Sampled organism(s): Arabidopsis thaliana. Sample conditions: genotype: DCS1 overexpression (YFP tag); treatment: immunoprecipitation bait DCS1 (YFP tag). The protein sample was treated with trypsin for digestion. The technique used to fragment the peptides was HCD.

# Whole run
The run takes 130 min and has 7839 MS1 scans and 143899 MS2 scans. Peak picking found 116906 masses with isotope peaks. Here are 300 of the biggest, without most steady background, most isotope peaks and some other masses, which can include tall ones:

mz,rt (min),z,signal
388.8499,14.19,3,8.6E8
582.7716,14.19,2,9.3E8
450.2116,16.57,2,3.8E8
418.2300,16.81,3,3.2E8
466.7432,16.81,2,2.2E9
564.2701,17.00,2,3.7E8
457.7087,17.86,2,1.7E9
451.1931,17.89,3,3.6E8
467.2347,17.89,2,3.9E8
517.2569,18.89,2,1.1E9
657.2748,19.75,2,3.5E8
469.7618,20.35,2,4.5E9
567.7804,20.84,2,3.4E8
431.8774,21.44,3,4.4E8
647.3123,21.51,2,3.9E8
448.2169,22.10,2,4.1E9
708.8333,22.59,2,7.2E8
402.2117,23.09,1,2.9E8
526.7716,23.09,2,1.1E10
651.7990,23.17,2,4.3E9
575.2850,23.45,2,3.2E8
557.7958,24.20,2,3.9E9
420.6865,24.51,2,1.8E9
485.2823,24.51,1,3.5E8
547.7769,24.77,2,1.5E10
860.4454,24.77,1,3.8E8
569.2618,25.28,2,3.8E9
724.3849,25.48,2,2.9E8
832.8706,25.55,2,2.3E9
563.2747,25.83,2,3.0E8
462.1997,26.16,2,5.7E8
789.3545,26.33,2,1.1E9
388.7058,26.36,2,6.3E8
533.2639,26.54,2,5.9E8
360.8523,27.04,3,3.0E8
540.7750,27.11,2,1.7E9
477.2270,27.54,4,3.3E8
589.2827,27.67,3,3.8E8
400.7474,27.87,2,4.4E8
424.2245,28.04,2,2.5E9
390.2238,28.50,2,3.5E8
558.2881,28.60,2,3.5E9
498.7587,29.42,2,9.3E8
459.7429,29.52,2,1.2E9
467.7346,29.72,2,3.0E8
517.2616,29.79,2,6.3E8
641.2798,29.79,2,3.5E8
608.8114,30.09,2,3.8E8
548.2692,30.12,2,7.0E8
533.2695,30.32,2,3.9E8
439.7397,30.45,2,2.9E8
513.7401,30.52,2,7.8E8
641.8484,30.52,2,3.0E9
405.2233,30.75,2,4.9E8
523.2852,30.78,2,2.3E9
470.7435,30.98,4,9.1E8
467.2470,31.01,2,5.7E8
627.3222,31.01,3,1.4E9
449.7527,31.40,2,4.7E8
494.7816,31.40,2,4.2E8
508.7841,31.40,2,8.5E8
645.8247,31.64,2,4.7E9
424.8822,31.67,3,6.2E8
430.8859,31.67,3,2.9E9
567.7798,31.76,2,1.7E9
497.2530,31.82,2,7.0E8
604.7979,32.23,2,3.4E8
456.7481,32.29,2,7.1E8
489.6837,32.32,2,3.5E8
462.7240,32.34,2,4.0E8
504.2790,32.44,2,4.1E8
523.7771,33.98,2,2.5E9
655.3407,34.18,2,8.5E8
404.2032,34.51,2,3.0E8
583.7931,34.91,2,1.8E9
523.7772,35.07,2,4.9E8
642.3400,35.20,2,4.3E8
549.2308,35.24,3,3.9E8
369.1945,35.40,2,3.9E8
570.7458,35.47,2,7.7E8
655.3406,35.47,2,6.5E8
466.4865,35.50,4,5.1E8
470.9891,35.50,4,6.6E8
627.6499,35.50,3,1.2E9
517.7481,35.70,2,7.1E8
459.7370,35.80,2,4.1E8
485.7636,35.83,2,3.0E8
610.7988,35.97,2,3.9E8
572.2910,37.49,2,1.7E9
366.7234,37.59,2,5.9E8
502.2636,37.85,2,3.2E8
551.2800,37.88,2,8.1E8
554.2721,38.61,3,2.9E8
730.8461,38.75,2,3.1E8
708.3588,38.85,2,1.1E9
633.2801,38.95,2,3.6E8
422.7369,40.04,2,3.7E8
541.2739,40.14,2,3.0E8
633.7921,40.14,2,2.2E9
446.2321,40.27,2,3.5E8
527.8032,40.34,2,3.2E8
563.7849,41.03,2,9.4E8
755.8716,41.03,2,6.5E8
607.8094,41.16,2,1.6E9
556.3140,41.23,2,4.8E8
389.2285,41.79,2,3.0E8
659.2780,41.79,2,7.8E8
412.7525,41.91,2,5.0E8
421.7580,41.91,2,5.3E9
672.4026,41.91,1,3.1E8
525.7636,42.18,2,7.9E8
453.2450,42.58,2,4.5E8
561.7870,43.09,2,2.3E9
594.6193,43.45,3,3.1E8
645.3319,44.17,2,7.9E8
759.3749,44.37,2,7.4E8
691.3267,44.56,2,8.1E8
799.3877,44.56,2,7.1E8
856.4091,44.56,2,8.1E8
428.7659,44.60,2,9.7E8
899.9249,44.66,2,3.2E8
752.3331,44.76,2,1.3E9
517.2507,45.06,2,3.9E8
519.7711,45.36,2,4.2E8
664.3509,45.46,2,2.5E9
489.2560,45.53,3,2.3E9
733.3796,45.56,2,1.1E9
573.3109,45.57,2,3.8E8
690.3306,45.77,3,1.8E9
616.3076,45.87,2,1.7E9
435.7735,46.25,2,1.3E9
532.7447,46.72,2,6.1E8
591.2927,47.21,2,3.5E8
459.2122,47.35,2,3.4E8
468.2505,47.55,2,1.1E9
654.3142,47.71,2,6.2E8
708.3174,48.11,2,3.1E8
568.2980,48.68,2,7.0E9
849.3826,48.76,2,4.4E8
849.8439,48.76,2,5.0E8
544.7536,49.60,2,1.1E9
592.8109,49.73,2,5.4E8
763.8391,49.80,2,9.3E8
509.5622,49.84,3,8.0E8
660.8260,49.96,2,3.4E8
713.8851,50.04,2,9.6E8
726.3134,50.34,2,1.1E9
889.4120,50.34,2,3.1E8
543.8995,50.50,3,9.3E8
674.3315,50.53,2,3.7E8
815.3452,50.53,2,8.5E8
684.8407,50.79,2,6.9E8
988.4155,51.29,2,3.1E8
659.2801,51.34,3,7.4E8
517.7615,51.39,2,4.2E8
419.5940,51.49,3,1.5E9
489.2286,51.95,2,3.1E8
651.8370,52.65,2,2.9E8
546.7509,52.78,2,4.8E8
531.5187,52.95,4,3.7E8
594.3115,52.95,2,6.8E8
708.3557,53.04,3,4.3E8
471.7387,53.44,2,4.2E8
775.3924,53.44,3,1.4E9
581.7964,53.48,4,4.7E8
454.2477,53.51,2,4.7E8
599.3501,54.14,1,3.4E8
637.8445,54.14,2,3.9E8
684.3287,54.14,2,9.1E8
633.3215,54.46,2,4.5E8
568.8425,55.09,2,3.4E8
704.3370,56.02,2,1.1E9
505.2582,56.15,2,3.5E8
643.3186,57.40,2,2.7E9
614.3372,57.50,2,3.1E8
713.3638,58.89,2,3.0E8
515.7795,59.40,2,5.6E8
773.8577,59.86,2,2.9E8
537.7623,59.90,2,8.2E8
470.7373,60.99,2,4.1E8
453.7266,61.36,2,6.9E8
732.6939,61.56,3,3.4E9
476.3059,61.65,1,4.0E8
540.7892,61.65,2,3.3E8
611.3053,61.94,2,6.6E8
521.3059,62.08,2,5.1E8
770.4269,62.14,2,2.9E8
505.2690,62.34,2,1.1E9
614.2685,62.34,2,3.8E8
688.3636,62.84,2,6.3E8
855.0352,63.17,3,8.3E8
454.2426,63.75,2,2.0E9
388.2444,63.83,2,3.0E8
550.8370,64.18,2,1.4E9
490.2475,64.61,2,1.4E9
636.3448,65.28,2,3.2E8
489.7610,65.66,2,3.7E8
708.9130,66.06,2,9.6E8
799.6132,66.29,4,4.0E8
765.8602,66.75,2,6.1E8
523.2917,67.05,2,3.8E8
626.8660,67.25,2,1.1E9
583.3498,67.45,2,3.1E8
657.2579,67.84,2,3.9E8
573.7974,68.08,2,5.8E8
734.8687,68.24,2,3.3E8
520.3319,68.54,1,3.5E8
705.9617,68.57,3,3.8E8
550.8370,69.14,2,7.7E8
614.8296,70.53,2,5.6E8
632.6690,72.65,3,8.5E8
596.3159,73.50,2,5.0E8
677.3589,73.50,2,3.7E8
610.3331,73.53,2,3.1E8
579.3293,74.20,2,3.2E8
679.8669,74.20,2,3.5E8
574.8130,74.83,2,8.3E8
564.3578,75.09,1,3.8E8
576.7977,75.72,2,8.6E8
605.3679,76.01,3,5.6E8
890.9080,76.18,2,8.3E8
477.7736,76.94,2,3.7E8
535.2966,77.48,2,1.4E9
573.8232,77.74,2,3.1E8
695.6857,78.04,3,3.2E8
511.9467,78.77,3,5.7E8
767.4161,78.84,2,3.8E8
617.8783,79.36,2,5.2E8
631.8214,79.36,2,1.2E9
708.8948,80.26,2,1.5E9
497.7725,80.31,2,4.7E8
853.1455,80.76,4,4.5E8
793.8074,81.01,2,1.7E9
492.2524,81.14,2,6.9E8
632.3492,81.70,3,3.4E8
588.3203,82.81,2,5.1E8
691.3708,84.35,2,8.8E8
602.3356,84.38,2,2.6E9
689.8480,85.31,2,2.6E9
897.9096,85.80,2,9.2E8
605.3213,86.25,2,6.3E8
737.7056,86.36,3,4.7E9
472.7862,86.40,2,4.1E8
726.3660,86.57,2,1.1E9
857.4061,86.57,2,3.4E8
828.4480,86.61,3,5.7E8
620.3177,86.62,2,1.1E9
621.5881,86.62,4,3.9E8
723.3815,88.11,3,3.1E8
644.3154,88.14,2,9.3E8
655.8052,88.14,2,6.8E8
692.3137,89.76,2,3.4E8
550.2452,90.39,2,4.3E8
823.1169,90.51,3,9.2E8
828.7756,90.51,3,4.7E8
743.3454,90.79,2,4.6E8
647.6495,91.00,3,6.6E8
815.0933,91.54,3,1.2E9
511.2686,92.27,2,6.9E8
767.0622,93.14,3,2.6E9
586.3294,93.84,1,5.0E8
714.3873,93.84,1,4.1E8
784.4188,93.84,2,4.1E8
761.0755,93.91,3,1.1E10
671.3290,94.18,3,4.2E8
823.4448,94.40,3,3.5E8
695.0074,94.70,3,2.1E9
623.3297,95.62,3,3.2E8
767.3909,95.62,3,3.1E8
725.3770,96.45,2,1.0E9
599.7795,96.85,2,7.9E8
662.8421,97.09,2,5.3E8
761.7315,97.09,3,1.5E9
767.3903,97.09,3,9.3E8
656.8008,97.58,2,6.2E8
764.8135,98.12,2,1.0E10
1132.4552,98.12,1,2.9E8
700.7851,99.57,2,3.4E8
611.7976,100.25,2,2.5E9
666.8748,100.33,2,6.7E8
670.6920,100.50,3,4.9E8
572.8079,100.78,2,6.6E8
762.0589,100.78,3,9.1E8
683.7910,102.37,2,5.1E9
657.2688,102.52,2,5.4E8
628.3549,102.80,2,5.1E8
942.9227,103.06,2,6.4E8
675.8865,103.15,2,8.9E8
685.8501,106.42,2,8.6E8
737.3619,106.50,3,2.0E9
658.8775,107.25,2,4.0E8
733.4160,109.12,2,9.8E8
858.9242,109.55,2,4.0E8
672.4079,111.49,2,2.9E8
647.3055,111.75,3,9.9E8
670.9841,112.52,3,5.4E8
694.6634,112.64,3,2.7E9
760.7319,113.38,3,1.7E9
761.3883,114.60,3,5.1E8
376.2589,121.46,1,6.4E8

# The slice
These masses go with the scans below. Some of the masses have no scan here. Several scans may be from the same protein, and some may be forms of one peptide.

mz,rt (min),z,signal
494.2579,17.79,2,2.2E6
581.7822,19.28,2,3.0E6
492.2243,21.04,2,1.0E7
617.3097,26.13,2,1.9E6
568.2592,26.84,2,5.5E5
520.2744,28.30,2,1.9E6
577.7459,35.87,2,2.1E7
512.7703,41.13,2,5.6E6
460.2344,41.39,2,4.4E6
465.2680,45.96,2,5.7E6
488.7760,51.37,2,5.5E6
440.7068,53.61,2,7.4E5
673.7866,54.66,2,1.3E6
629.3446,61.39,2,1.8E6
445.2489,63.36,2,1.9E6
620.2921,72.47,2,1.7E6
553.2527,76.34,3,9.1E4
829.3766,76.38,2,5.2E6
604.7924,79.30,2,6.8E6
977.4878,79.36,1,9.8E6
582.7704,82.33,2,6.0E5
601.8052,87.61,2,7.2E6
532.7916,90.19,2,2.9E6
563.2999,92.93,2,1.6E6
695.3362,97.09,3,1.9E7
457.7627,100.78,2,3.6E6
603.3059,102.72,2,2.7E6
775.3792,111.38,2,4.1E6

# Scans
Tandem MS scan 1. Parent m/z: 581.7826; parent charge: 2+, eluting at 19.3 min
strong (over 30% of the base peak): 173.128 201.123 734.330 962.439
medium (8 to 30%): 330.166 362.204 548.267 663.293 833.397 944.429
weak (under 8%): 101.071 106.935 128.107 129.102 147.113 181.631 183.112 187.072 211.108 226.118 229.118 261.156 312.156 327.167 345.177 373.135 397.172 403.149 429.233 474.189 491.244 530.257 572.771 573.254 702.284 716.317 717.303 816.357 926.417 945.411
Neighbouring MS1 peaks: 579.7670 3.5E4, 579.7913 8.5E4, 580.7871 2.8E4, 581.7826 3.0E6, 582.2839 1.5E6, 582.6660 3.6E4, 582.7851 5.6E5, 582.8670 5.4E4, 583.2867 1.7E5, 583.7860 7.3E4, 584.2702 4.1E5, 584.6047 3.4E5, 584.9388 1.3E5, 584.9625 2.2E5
Assignment: TVEVADGETNK
Chance of being right: 0.99
Fragment annotation: 147.11 -> y1; 261.16 -> y2; 362.20 -> y3; 491.24 -> y4; 548.27 -> y5; 663.29 -> y6; 734.33 -> y7; 833.40 -> y8; 962.44 -> y9; 201.12 -> b2; 330.17 -> b3; 429.23 -> b4; 129.10 -> y1-H2O; 345.18 -> y3-NH3; 530.26 -> y5-H2O; 716.32 -> y7-H2O; 717.30 -> y7-NH3; 944.43 -> y9-H2O; 945.41 -> y9-NH3; 183.11 -> b2-H2O; 312.16 -> b3-H2O; 173.13 -> a2; 572.77 -> precursor-H2O 2+; 187.07 -> int(AD); 211.11 -> int(VE-H2O); 229.12 -> int(VE); 373.14 -> int(ADGE); 403.15 -> int(DGET)

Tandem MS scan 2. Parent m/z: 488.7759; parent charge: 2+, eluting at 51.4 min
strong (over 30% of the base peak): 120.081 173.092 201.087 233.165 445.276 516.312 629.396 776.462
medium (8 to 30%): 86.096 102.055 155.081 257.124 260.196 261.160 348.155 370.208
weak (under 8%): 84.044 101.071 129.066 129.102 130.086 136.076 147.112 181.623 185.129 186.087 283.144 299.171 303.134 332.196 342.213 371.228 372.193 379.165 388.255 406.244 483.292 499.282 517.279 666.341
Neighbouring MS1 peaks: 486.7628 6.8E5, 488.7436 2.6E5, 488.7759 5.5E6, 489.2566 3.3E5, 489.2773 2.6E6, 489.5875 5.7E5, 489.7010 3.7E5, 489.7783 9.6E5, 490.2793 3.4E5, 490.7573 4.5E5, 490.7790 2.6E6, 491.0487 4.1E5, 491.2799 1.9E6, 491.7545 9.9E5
Assignment: AEFIAGQLK
Chance of being right: 0.99
Fragment annotation: 147.11 -> y1; 260.20 -> y2; 388.26 -> y3; 445.28 -> y4; 516.31 -> y5; 629.40 -> y6; 776.46 -> y7; 201.09 -> b2; 348.16 -> b3; 129.10 -> y1-H2O; 130.09 -> y1-NH3; 371.23 -> y3-NH3; 499.28 -> y5-NH3; 173.09 -> a2; 129.07 -> int(AG); 185.13 -> int(IA); 186.09 -> int(GQ); 233.17 -> int(FI-CO); 257.12 -> int(AGQ); 261.16 -> int(FI); 299.17 -> int(GQL); 332.20 -> int(FIA); 370.21 -> int(IAGQ); 84.04 -> Imm-E-H2O; 86.10 -> Imm-L/I; 101.07 -> Imm-Q; 102.06 -> Imm-E; 120.08 -> Imm-F

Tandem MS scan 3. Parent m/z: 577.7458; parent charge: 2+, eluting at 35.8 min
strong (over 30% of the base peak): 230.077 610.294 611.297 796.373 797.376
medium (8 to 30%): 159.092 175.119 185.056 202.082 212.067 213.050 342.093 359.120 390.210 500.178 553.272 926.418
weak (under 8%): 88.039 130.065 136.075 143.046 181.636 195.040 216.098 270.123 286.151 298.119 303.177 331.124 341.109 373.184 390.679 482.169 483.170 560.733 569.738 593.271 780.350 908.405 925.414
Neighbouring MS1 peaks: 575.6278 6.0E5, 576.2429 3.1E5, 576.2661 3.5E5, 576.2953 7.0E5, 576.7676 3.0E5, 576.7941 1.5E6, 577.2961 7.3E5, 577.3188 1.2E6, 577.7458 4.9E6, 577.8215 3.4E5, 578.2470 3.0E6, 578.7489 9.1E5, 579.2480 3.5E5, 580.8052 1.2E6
Assignment: DNEWGYSQR
Chance of being right: 0.99
Fragment annotation: 175.12 -> y1; 303.18 -> y2; 390.21 -> y3; 553.27 -> y4; 610.29 -> y5; 796.37 -> y6; 925.41 -> y7; 230.08 -> b2; 359.12 -> b3; 286.15 -> y2-NH3; 373.18 -> y3-NH3; 593.27 -> y5-NH3; 212.07 -> b2-H2O; 213.05 -> b2-NH3; 341.11 -> b3-H2O; 342.09 -> b3-NH3; 88.04 -> a1; 202.08 -> a2; 331.12 -> a3; 216.10 -> int(SQ); 136.08 -> Imm-Y; 159.09 -> Imm-W

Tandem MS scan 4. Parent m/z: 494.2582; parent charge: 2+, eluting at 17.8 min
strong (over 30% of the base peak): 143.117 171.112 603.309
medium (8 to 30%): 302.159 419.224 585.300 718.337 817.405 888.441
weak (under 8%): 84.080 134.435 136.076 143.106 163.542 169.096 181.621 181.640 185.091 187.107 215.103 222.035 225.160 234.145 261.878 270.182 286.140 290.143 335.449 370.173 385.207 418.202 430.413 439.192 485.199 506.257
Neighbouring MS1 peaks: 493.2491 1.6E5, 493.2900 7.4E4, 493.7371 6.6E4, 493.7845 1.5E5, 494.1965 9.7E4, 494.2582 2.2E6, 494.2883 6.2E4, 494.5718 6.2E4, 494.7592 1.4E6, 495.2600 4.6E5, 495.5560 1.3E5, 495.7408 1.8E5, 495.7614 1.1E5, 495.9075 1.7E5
Assignment: VAVDPSGQSK
Chance of being right: 0.99
Fragment annotation: 234.15 -> y2; 419.22 -> y4; 506.26 -> y5; 603.31 -> y6; 302.16 -> y6 2+; 718.34 -> y7; 817.41 -> y8; 888.44 -> y9; 171.11 -> b2; 270.18 -> b3; 385.21 -> b4; 585.30 -> y6-H2O; 143.12 -> a2; 185.09 -> int(PS); 187.11 -> int(VD-CO); 215.10 -> int(VD); 286.14 -> int(AVD); 370.17 -> int(PSGQ); 84.08 -> Imm-K-NH3

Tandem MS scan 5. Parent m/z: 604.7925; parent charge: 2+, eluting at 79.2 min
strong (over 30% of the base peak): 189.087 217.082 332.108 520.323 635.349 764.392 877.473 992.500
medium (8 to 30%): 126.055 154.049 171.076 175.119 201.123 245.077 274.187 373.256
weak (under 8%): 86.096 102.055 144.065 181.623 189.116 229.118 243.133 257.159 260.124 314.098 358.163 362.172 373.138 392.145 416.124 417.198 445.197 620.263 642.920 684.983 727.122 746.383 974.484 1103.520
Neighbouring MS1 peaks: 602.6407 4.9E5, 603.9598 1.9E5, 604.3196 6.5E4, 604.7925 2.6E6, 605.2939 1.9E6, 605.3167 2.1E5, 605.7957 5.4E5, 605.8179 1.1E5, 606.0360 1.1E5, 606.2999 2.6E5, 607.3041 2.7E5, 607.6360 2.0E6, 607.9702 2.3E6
Assignment: SEDLEDFVVR
Chance of being right: 0.99
Fragment annotation: 175.12 -> y1; 274.19 -> y2; 373.26 -> y3; 520.32 -> y4; 635.35 -> y5; 764.39 -> y6; 877.47 -> y7; 992.50 -> y8; 217.08 -> b2; 332.11 -> b3; 257.16 -> y2-NH3; 746.38 -> y6-H2O; 974.48 -> y8-H2O; 314.10 -> b3-H2O; 189.09 -> a2; 201.12 -> int(DL-CO); 229.12 -> int(DL); 243.13 -> int(LE); 245.08 -> int(ED); 362.17 -> int(DFV); 392.15 -> int(EDF); 86.10 -> Imm-L/I; 102.06 -> Imm-E

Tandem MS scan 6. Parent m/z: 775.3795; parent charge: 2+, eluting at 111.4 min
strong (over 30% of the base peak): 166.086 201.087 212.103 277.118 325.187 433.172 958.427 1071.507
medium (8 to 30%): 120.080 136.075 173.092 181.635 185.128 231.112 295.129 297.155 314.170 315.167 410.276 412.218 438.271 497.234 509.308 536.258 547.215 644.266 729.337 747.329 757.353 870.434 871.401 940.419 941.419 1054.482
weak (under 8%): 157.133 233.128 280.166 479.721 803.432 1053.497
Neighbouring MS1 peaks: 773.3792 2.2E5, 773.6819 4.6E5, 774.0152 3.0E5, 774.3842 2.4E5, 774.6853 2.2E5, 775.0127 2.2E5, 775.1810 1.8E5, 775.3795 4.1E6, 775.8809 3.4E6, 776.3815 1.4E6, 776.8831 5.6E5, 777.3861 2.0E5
Assignment: ISNPYGDPNILAEF
Chance of being right: 0.99
Fragment annotation: 166.09 -> y1; 295.13 -> y2; 803.43 -> y7; 315.17 -> b3; 412.22 -> b4; 747.33 -> b7; 958.43 -> b9; 1071.51 -> b10; 277.12 -> y2-H2O; 297.16 -> b3-H2O; 940.42 -> b9-H2O; 1053.50 -> b10-H2O; 1054.48 -> b10-NH3; 157.13 -> int(LA-CO); 173.09 -> int(AE-CO); 185.13 -> int(LA); 201.09 -> int(AE); 212.10 -> int(NP); 314.17 -> int(LAE); 325.19 -> int(PNI); 433.17 -> int(PYGD); 438.27 -> int(PNIL); 509.31 -> int(PNILA); 644.27 -> int(PYGDPN); 120.08 -> Imm-F; 136.08 -> Imm-Y

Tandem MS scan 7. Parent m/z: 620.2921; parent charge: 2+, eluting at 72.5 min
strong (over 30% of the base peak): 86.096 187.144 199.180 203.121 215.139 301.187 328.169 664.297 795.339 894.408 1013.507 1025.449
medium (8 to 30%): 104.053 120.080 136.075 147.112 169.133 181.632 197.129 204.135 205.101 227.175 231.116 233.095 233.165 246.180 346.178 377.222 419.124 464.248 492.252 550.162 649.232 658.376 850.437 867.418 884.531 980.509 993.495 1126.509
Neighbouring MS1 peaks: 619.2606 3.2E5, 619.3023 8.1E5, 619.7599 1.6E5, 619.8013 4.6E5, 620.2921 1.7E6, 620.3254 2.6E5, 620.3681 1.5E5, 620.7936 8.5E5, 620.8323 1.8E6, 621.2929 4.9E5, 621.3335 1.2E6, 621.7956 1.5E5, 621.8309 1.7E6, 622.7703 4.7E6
Assignment: LTMVMGDDMVK
Chance of being right: 0.99
Fragment annotation: 147.11 -> y1; 246.18 -> y2; 377.22 -> y3; 492.25 -> y4; 664.30 -> y6; 795.34 -> y7; 894.41 -> y8; 1025.45 -> y9; 1126.51 -> y10; 215.14 -> b2; 346.18 -> b3; 197.13 -> b2-H2O; 328.17 -> b3-H2O; 187.14 -> a2; 203.12 -> int(MV-CO); 205.10 -> int(TM-CO); 231.12 -> int(MV); 233.10 -> int(TM); 419.12 -> int(MGDD); 86.10 -> Imm-L/I; 104.05 -> Imm-M

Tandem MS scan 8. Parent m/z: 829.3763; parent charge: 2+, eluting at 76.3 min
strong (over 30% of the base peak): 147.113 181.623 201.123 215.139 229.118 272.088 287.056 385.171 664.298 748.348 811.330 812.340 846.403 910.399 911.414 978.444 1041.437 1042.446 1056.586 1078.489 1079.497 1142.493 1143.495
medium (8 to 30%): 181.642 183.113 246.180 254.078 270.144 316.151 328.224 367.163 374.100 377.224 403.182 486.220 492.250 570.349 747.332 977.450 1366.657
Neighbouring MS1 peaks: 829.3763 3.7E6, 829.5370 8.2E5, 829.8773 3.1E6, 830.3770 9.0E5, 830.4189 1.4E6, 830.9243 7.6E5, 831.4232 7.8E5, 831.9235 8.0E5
Compared with scan 7, this peptide measures about 418.17 Da heavier. The peaks in common include scan 7's y1, y2, y3, y4 and y6.
Assignment: IDSSLTMVM[Oxidation]GDDMVK
Chance of being right: 0.99
Fragment annotation: 147.11 -> y1; 246.18 -> y2; 377.22 -> y3; 492.25 -> y4; 664.30 -> y6; 811.33 -> y7; 910.40 -> y8; 1041.44 -> y9; 1142.49 -> y10; 229.12 -> b2; 316.15 -> b3; 403.18 -> b4; 748.35 -> b7; 747.33 -> y7-CH4SO; 846.40 -> y8-CH4SO; 1078.49 -> y10-CH4SO; 385.17 -> b4-H2O; 201.12 -> a2

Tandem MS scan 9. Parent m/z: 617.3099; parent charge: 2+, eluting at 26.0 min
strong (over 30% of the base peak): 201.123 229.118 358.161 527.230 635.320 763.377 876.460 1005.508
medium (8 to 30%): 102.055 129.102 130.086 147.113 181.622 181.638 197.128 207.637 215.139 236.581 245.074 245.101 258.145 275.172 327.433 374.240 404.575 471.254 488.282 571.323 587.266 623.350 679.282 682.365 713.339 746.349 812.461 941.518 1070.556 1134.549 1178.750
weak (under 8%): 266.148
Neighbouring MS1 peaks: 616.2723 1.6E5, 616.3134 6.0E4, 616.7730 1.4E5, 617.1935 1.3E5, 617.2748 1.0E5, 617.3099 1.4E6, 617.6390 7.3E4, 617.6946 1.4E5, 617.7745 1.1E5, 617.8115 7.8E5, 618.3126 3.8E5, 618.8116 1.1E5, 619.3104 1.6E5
Assignment: VEELQM[Oxidation]NVQK
Chance of being right: 0.99
Fragment annotation: 147.11 -> y1; 275.17 -> y2; 374.24 -> y3; 488.28 -> y4; 635.32 -> y5; 763.38 -> y6; 876.46 -> y7; 1005.51 -> y8; 1134.55 -> y9; 229.12 -> b2; 358.16 -> b3; 129.10 -> y1-H2O; 130.09 -> y1-NH3; 258.15 -> y2-NH3; 571.32 -> y5-CH4SO; 812.46 -> y7-CH4SO; 201.12 -> a2; 102.06 -> Imm-E

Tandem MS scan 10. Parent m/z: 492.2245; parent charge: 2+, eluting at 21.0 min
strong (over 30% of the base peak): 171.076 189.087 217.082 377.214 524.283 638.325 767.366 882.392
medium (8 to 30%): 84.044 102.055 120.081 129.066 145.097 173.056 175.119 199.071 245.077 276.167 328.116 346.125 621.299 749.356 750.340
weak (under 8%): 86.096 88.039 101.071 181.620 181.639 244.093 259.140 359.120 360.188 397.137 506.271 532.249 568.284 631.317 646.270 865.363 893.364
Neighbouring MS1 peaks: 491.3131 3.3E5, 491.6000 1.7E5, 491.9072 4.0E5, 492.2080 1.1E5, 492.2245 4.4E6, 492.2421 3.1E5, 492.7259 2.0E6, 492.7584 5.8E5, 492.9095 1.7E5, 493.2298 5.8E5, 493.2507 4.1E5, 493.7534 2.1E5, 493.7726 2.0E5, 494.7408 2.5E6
Assignment: TDENFTTR
Chance of being right: 0.99
Fragment annotation: 175.12 -> y1; 276.17 -> y2; 377.21 -> y3; 524.28 -> y4; 638.33 -> y5; 767.37 -> y6; 882.39 -> y7; 217.08 -> b2; 346.13 -> b3; 259.14 -> y2-NH3; 360.19 -> y3-NH3; 506.27 -> y4-H2O; 621.30 -> y5-NH3; 749.36 -> y6-H2O; 750.34 -> y6-NH3; 865.36 -> y7-NH3; 199.07 -> b2-H2O; 328.12 -> b3-H2O; 189.09 -> a2; 244.09 -> int(EN); 245.08 -> int(DE); 359.12 -> int(DEN); 84.04 -> Imm-E-H2O; 88.04 -> Imm-D; 102.06 -> Imm-E; 120.08 -> Imm-F

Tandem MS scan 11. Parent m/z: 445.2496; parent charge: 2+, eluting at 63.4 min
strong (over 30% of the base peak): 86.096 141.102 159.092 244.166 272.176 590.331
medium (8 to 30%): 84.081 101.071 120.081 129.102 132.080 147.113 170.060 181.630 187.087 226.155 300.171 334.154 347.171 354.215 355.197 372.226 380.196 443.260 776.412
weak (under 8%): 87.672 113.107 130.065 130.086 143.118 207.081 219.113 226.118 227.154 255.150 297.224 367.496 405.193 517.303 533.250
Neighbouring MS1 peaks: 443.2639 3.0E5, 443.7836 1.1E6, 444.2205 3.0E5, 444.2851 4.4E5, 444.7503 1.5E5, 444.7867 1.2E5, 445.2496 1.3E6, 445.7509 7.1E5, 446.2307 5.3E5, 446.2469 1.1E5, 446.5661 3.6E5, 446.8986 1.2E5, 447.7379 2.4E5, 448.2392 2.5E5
Assignment: LWFAQPK
Chance of being right: 0.99
Fragment annotation: 147.11 -> y1; 244.17 -> y2; 372.23 -> y3; 443.26 -> y4; 590.33 -> y5; 776.41 -> y6; 300.17 -> b2; 129.10 -> y1-H2O; 130.09 -> y1-NH3; 226.16 -> y2-H2O; 354.22 -> y3-H2O; 355.20 -> y3-NH3; 380.20 -> y6-NH3 2+; 272.18 -> a2; 219.11 -> int(FA); 226.12 -> int(QP); 334.15 -> int(WF); 347.17 -> int(FAQ); 405.19 -> int(WFA); 533.25 -> int(WFAQ); 84.08 -> Imm-K-NH3; 86.10 -> Imm-L/I; 101.07 -> Imm-Q; 120.08 -> Imm-F; 159.09 -> Imm-W

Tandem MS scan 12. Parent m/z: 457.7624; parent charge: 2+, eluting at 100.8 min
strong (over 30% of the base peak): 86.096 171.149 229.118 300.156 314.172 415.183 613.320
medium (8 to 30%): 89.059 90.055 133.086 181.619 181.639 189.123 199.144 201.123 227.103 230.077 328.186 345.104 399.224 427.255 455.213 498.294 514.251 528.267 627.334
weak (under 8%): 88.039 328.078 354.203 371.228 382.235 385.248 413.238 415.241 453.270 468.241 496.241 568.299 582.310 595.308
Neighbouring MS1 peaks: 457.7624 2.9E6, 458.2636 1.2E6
Assignment: VVDLADIVA
Chance of being right: 0.99
Fragment annotation: 90.06 -> y1; 189.12 -> y2; 199.14 -> b2; 314.17 -> b3; 427.26 -> b4; 498.29 -> b5; 613.32 -> b6; 399.22 -> y4-H2O; 595.31 -> b6-H2O; 171.15 -> a2; 201.12 -> int(DL-CO); 229.12 -> int(DL); 300.16 -> int(DLA); 328.19 -> int(VDL); 413.24 -> int(LADI); 415.18 -> int(DLAD); 86.10 -> Imm-L/I; 88.04 -> Imm-D

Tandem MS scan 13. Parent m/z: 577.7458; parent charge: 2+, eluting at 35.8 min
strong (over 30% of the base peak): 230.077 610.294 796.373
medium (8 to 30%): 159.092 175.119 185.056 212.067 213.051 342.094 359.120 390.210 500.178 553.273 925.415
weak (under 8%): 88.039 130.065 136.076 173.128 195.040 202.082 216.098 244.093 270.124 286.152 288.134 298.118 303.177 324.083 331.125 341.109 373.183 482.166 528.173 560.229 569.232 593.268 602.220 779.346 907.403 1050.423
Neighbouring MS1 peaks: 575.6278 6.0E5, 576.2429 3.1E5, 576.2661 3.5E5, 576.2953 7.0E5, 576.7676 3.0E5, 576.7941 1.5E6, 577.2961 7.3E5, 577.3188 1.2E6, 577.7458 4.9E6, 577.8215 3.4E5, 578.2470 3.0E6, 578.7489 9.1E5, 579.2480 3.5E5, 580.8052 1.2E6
Same precursor as scan 3 and at about the same time. The peaks in common include scan 3's b3, y1, y2, y3, y4, y5, y6 and y7.
Assignment: DNEWGYSQR
Chance of being right: 0.99
Fragment annotation: 175.12 -> y1; 303.18 -> y2; 390.21 -> y3; 553.27 -> y4; 610.29 -> y5; 796.37 -> y6; 925.42 -> y7; 230.08 -> b2; 359.12 -> b3; 602.22 -> b5; 286.15 -> y2-NH3; 373.18 -> y3-NH3; 593.27 -> y5-NH3; 779.35 -> y6-NH3; 907.40 -> y7-H2O; 212.07 -> b2-H2O; 213.05 -> b2-NH3; 341.11 -> b3-H2O; 342.09 -> b3-NH3; 528.17 -> b4-NH3; 88.04 -> a1; 202.08 -> a2; 331.13 -> a3; 569.23 -> precursor-NH3 2+; 216.10 -> int(SQ); 244.09 -> int(NE); 136.08 -> Imm-Y; 159.09 -> Imm-W

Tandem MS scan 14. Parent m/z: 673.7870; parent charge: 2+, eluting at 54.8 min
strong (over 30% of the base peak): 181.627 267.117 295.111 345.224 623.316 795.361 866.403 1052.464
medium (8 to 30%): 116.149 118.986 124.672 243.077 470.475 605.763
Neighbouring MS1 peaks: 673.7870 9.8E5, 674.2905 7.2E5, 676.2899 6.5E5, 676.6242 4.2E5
Assignment: M[Oxidation]FGEAGDYDGIR
Chance of being right: 0.90
Fragment annotation: 345.22 -> y3; 623.32 -> y5; 795.36 -> y7; 866.40 -> y8; 1052.46 -> y10; 295.11 -> b2; 267.12 -> a2

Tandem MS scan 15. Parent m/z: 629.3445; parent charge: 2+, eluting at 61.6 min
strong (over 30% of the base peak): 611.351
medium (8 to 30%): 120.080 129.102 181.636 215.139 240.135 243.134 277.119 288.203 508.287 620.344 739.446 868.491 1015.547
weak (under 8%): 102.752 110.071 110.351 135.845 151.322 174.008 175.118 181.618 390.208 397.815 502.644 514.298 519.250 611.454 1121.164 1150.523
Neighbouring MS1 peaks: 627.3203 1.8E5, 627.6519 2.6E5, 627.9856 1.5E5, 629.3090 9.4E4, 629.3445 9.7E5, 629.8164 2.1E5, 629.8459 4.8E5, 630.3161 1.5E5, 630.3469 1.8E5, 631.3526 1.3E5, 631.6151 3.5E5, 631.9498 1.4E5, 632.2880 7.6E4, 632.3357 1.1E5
Assignment: ELFEKPPELR
Chance of being right: 0.99
Fragment annotation: 175.12 -> y1; 288.20 -> y2; 514.30 -> y4; 611.35 -> y5; 739.45 -> y6; 868.49 -> y7; 1015.55 -> y8; 508.29 -> y8 2+; 243.13 -> b2; 390.21 -> b3; 519.25 -> b4; 215.14 -> a2; 620.34 -> precursor-H2O 2+; 277.12 -> int(FE); 120.08 -> Imm-F

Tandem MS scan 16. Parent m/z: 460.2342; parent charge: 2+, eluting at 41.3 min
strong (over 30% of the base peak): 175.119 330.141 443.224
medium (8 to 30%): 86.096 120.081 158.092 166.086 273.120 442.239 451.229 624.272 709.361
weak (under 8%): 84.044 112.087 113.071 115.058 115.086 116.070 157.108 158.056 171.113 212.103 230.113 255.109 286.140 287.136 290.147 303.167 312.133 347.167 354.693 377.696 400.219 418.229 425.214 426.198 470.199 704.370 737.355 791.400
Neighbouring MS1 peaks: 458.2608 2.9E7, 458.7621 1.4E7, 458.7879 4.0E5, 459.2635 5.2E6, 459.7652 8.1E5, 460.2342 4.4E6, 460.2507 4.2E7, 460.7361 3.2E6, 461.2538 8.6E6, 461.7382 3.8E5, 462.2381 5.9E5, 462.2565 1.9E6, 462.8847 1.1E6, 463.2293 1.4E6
Assignment: QSDRPGIF
Chance of being right: 0.70
Next best: something unlisted, 0.30
Fragment annotation: 166.09 -> y1; 704.37 -> y6; 791.40 -> y7; 377.70 -> b7 2+; 470.20 -> b4-NH3; 624.27 -> b6-NH3; 737.36 -> b7-NH3; 451.23 -> precursor-H2O 2+; 84.04 -> Imm-Q-NH3; 86.10 -> Imm-L/I; 112.09 -> Imm-R-NH3; 120.08 -> Imm-F

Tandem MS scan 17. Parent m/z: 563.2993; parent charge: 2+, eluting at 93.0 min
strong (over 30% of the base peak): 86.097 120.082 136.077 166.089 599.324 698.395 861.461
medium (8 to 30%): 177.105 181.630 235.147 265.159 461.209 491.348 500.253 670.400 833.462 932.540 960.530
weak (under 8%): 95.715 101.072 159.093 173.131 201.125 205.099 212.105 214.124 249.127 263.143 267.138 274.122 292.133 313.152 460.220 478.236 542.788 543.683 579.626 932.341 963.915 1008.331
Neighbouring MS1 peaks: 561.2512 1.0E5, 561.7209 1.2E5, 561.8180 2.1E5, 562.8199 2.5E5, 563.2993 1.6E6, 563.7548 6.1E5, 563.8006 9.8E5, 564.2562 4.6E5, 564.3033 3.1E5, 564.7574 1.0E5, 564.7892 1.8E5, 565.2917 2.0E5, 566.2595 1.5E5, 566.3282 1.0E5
Assignment: RIDDVVYVF
Chance of being right: 0.99
Fragment annotation: 166.09 -> y1; 265.16 -> y2; 500.25 -> b4; 599.32 -> b5; 698.40 -> b6; 861.46 -> b7; 960.53 -> b8; 670.40 -> a6; 833.46 -> a7; 932.54 -> a8; 235.15 -> int(VY-CO); 263.14 -> int(VY); 86.10 -> Imm-L/I; 120.08 -> Imm-F; 136.08 -> Imm-Y

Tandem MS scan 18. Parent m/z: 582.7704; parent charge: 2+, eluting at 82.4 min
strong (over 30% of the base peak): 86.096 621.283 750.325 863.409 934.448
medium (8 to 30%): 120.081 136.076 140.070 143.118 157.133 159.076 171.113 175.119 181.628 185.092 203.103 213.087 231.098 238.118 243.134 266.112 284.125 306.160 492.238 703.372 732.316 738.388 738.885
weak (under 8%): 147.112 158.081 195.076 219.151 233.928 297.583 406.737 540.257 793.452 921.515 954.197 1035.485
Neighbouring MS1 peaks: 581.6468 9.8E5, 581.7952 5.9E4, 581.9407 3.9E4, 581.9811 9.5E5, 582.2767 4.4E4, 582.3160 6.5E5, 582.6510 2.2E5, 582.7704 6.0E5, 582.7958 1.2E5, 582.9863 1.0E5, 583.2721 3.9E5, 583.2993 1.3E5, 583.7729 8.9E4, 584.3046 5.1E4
Assignment: ETALEEWMR
Chance of being right: 0.99
Fragment annotation: 175.12 -> y1; 306.16 -> y2; 492.24 -> y3; 621.28 -> y4; 750.33 -> y5; 863.41 -> y6; 934.45 -> y7; 1035.49 -> y8; 231.10 -> b2; 732.32 -> y5-H2O; 213.09 -> b2-H2O; 284.13 -> b3-H2O; 203.10 -> a2; 243.13 -> int(LE); 86.10 -> Imm-L/I

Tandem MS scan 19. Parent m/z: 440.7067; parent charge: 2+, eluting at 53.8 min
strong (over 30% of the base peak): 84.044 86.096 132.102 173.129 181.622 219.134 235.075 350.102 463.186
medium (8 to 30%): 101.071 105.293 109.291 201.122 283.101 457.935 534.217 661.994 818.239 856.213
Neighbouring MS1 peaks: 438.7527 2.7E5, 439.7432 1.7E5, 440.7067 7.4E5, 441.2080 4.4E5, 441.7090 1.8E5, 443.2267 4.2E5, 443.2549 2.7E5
Assignment: M[Oxidation]SDLAQSL
Chance of being right: 0.99
Fragment annotation: 132.10 -> y1; 219.13 -> y2; 235.08 -> b2; 350.10 -> b3; 463.19 -> b4; 201.12 -> y2-H2O; 84.04 -> Imm-Q-NH3; 86.10 -> Imm-L/I; 101.07 -> Imm-Q

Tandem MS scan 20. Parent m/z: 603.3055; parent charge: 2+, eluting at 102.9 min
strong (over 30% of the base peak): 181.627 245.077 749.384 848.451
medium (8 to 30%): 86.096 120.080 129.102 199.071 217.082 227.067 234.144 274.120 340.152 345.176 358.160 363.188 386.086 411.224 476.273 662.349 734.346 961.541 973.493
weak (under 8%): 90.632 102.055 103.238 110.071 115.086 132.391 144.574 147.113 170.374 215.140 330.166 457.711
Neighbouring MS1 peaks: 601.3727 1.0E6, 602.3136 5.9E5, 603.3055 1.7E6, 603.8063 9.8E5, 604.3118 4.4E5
Assignment: EDLVSWLESK
Chance of being right: 0.99
Fragment annotation: 147.11 -> y1; 234.14 -> y2; 363.19 -> y3; 476.27 -> y4; 662.35 -> y5; 749.38 -> y6; 848.45 -> y7; 961.54 -> y8; 245.08 -> b2; 358.16 -> b3; 129.10 -> y1-H2O; 345.18 -> y3-H2O; 227.07 -> b2-H2O; 340.15 -> b3-H2O; 102.06 -> a1; 217.08 -> a2; 330.17 -> a3; 274.12 -> int(SW); 86.10 -> Imm-L/I

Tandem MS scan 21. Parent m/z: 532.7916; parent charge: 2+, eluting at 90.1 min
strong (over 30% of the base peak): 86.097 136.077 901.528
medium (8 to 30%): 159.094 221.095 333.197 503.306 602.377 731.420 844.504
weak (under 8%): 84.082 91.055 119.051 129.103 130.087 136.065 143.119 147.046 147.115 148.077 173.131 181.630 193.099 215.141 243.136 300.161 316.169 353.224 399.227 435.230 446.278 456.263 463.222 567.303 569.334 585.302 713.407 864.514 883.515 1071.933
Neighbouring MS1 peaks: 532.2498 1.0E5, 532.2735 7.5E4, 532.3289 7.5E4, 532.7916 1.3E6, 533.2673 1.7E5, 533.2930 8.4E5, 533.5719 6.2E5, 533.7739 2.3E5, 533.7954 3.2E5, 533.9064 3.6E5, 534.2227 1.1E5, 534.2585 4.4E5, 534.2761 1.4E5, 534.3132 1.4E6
Assignment: YGLEVGLWK
Chance of being right: 0.99
Fragment annotation: 147.12 -> y1; 333.20 -> y2; 446.28 -> y3; 503.31 -> y4; 602.38 -> y5; 731.42 -> y6; 844.50 -> y7; 901.53 -> y8; 221.10 -> b2; 463.22 -> b4; 129.10 -> y1-H2O; 130.09 -> y1-NH3; 713.41 -> y6-H2O; 883.52 -> y8-H2O; 316.17 -> b3-H2O; 193.10 -> a2; 435.23 -> a4; 215.14 -> int(LE-CO); 243.14 -> int(LE); 300.16 -> int(GLE); 399.23 -> int(GLEV); 84.08 -> Imm-K-NH3; 86.10 -> Imm-L/I; 136.08 -> Imm-Y; 159.09 -> Imm-W

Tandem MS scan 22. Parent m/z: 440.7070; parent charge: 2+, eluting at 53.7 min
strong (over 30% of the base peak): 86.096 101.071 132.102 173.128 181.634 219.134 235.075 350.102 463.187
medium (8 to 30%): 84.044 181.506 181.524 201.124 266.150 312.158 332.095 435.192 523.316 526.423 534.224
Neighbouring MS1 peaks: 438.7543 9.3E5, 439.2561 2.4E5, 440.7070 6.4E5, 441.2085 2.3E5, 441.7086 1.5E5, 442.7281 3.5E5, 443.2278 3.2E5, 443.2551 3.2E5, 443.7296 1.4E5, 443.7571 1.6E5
Same precursor as scan 19 and at about the same time. The peaks in common include that scan's b2, b3, b4, y1 and y2.
Assignment: M[Oxidation]SDLAQSL
Chance of being right: 0.99
Fragment annotation: 132.10 -> y1; 219.13 -> y2; 235.08 -> b2; 350.10 -> b3; 463.19 -> b4; 534.22 -> b5; 201.12 -> y2-H2O; 332.10 -> b3-H2O; 435.19 -> a4; 84.04 -> Imm-Q-NH3; 86.10 -> Imm-L/I; 101.07 -> Imm-Q

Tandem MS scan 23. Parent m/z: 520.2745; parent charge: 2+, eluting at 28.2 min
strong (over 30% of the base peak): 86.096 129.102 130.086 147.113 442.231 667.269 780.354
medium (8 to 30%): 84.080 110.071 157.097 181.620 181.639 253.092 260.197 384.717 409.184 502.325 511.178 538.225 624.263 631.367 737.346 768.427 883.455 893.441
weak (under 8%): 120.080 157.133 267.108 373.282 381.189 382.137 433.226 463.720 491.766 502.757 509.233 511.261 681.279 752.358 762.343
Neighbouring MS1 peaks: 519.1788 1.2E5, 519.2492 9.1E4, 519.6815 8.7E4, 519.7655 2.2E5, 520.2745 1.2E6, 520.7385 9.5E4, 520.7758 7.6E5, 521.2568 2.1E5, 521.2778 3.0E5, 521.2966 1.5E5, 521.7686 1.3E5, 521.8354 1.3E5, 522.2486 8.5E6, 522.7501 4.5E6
Assignment: GVDHEELLK
Chance of being right: 0.99
Fragment annotation: 147.11 -> y1; 260.20 -> y2; 373.28 -> y3; 502.33 -> y4; 631.37 -> y5; 768.43 -> y6; 384.72 -> y6 2+; 883.46 -> y7; 442.23 -> y7 2+; 491.77 -> y8 2+; 157.10 -> b2; 409.18 -> b4; 538.23 -> b5; 667.27 -> b6; 780.35 -> b7; 893.44 -> b8; 130.09 -> y1-NH3; 433.23 -> y7-H2O 2+; 762.34 -> b7-H2O; 129.10 -> a2; 381.19 -> a4; 752.36 -> a7; 253.09 -> int(DH); 267.11 -> int(HE); 382.14 -> int(DHE); 509.23 -> int(HEEL); 511.18 -> int(DHEE); 84.08 -> Imm-K-NH3; 86.10 -> Imm-L/I; 110.07 -> Imm-H

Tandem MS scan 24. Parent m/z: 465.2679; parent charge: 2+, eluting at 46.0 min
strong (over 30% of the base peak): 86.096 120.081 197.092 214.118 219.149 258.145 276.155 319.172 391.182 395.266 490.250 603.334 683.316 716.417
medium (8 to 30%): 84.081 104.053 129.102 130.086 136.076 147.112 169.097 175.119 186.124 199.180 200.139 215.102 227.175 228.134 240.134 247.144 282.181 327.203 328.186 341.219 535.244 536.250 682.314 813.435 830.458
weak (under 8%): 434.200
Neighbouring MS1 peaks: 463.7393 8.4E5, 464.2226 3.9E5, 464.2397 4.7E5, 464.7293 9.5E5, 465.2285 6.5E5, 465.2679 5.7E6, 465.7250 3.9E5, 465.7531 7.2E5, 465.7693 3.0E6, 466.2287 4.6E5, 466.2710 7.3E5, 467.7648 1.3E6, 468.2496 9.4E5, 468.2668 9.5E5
Assignment: VNLIVDEK
Chance of being right: 0.99
Fragment annotation: 147.11 -> y1; 276.16 -> y2; 391.18 -> y3; 490.25 -> y4; 603.33 -> y5; 716.42 -> y6; 830.46 -> y7; 214.12 -> b2; 327.20 -> b3; 129.10 -> y1-H2O; 130.09 -> y1-NH3; 258.15 -> y2-H2O; 813.44 -> y7-NH3; 197.09 -> b2-NH3; 186.12 -> a2; 199.18 -> int(LI-CO); 200.14 -> int(NL-CO); 215.10 -> int(VD); 227.18 -> int(LI); 228.13 -> int(NL); 328.19 -> int(IVD); 341.22 -> int(NLI); 84.08 -> Imm-K-NH3; 86.10 -> Imm-L/I

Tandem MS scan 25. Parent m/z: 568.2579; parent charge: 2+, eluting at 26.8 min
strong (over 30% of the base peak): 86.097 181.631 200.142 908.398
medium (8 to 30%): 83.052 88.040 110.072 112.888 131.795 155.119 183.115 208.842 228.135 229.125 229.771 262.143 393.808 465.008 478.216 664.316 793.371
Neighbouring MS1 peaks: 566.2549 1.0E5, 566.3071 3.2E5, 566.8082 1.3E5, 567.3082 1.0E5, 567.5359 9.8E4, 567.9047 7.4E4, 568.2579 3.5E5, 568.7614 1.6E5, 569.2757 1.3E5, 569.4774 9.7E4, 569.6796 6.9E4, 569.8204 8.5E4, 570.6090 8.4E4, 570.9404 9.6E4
Assignment: NLDESVTDDK
Chance of being right: 0.90
Fragment annotation: 262.14 -> y2; 478.22 -> y4; 664.32 -> y6; 793.37 -> y7; 908.40 -> y8; 228.14 -> b2; 200.14 -> a2; 86.10 -> Imm-L/I; 88.04 -> Imm-D

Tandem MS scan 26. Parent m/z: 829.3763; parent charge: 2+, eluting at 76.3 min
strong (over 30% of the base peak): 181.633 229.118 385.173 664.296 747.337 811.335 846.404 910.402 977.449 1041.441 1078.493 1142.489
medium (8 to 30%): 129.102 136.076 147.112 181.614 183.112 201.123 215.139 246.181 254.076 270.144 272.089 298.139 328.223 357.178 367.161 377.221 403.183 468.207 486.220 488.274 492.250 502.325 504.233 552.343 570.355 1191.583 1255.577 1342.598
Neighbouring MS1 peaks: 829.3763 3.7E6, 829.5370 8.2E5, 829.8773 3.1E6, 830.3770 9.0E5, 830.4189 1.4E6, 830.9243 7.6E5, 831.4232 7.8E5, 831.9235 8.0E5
The same precursor as scan 8 and at about the same time. The peaks in common include scan 8's y2, y3, y4, y6, y7, y8, y9 and y10.
Assignment: IDSSLTMVM[Oxidation]GDDMVK
Chance of being right: 0.99
Fragment annotation: 147.11 -> y1; 246.18 -> y2; 377.22 -> y3; 492.25 -> y4; 664.30 -> y6; 811.34 -> y7; 910.40 -> y8; 1041.44 -> y9; 1142.49 -> y10; 1255.58 -> y11; 1342.60 -> y12; 229.12 -> b2; 403.18 -> b4; 129.10 -> y1-H2O; 747.34 -> y7-CH4SO; 846.40 -> y8-CH4SO; 977.45 -> y9-CH4SO; 1078.49 -> y10-CH4SO; 298.14 -> b3-H2O; 385.17 -> b4-H2O; 201.12 -> a2; 215.14 -> int(LT)

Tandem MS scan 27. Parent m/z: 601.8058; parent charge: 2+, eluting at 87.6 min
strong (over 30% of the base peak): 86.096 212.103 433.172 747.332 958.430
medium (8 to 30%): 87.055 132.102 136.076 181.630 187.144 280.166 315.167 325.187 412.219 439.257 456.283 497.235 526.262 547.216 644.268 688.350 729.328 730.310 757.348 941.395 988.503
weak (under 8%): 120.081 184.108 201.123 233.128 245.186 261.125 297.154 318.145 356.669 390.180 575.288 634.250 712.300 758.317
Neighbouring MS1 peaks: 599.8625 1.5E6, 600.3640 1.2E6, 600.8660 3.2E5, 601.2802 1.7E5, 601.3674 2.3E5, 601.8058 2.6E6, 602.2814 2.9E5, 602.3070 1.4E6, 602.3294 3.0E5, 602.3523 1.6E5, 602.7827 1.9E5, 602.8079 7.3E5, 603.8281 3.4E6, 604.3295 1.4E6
Relative to scan 6, this peptide measures about 347.15 Da lighter. Shared peaks include scan 6's b3, b4, b7 and b9. Moved by the same mass: scan 6's y7 to 456.28 (y4 here).
Assignment: ISNPYGDPNIL
Chance of being right: 0.99
Fragment annotation: 132.10 -> y1; 245.19 -> y2; 456.28 -> y4; 201.12 -> b2; 315.17 -> b3; 412.22 -> b4; 575.29 -> b5; 747.33 -> b7; 958.43 -> b9; 439.26 -> y4-NH3; 297.15 -> b3-H2O; 729.33 -> b7-H2O; 730.31 -> b7-NH3; 941.40 -> b9-NH3; 184.11 -> int(NP-CO); 212.10 -> int(NP); 233.13 -> int(PY-CO); 261.13 -> int(PY); 318.15 -> int(PYG); 325.19 -> int(PNI); 433.17 -> int(PYGD); 644.27 -> int(PYGDPN); 86.10 -> Imm-L/I; 87.06 -> Imm-N; 136.08 -> Imm-Y

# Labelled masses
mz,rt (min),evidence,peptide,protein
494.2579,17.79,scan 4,VAVDPSGQSK,PAB8
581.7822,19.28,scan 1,TVEVADGETNK,CYS1
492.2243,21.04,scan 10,TDENFTTR,ycf4
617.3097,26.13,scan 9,VEELQM[Oxidation]NVQK,rps3
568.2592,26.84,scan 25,NLDESVTDDK,PAB8
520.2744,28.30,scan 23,GVDHEELLK,MPPalpha2
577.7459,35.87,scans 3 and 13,DNEWGYSQR,GAPA1 (or a close relative)
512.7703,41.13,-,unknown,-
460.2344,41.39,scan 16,QSDRPGIF (uncertain),"At5g46580, if the peptide is right"
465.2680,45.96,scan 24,VNLIVDEK,At5g46580
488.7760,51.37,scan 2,AEFIAGQLK,rps3
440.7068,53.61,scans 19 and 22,M[Oxidation]SDLAQSL,STIC2 (or a close relative)
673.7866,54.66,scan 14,M[Oxidation]FGEAGDYDGIR,At5g46580
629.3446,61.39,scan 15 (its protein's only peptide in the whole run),ELFEKPPELR,hypothetical protein (A0A384KQ28) (rests on one peptide)
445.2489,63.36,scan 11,LWFAQPK,rps3
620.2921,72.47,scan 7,LTMVMGDDMVK,GAPA1 (or a close relative)
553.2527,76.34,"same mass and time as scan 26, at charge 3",IDSSLTMVM[Oxidation]GDDMVK,GAPA1 (or a close relative)
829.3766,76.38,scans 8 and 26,IDSSLTMVM[Oxidation]GDDMVK,GAPA1 (or a close relative)
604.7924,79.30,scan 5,SEDLEDFVVR,MWD9.13
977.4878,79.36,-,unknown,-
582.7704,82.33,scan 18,ETALEEWMR,At5g46580
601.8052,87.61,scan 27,ISNPYGDPNIL,rps3
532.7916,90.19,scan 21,YGLEVGLWK,hypothetical protein (A0A7G2EE86)
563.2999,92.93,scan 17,RIDDVVYVF,At5g46580
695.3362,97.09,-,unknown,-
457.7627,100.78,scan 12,VVDLADIVA,GAPA1 (or a close relative)
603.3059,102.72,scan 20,EDLVSWLESK,At5g46580
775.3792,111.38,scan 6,ISNPYGDPNILAEF,rps3

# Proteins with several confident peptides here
- Scans 2, 6, 9, 11 and 27: 5 peptides of Small ribosomal subunit protein uS3c (rps3, P56798). These scans cover residues 21-27, 92-101 and 117-136 of its 218 residues.
- Scans 3, 7, 8, 12, 13 and 26: 4 peptides of Glyceraldehyde-3-phosphate dehydrogenase GAPA1, chloroplastic (GAPA1, P25856). These scans cover residues 355-369 and 375-392 of its 396 residues. Each could also come from a close relative.
- Scans 4 and 25: 2 peptides of Polyadenylate-binding protein 8 (PAB8, Q9FXA2). These scans cover residues 164-173 and 333-342 of its 671 residues.
- Scans 14, 17, 18, 20 and 24: 5 peptides of Pentatricopeptide repeat-containing protein At5g46580, chloroplastic (At5g46580, Q9LS25). These scans cover residues 300-311, 482-490, 539-546, 625-633 and 693-702 of its 711 residues. Scan 16 may belong here too.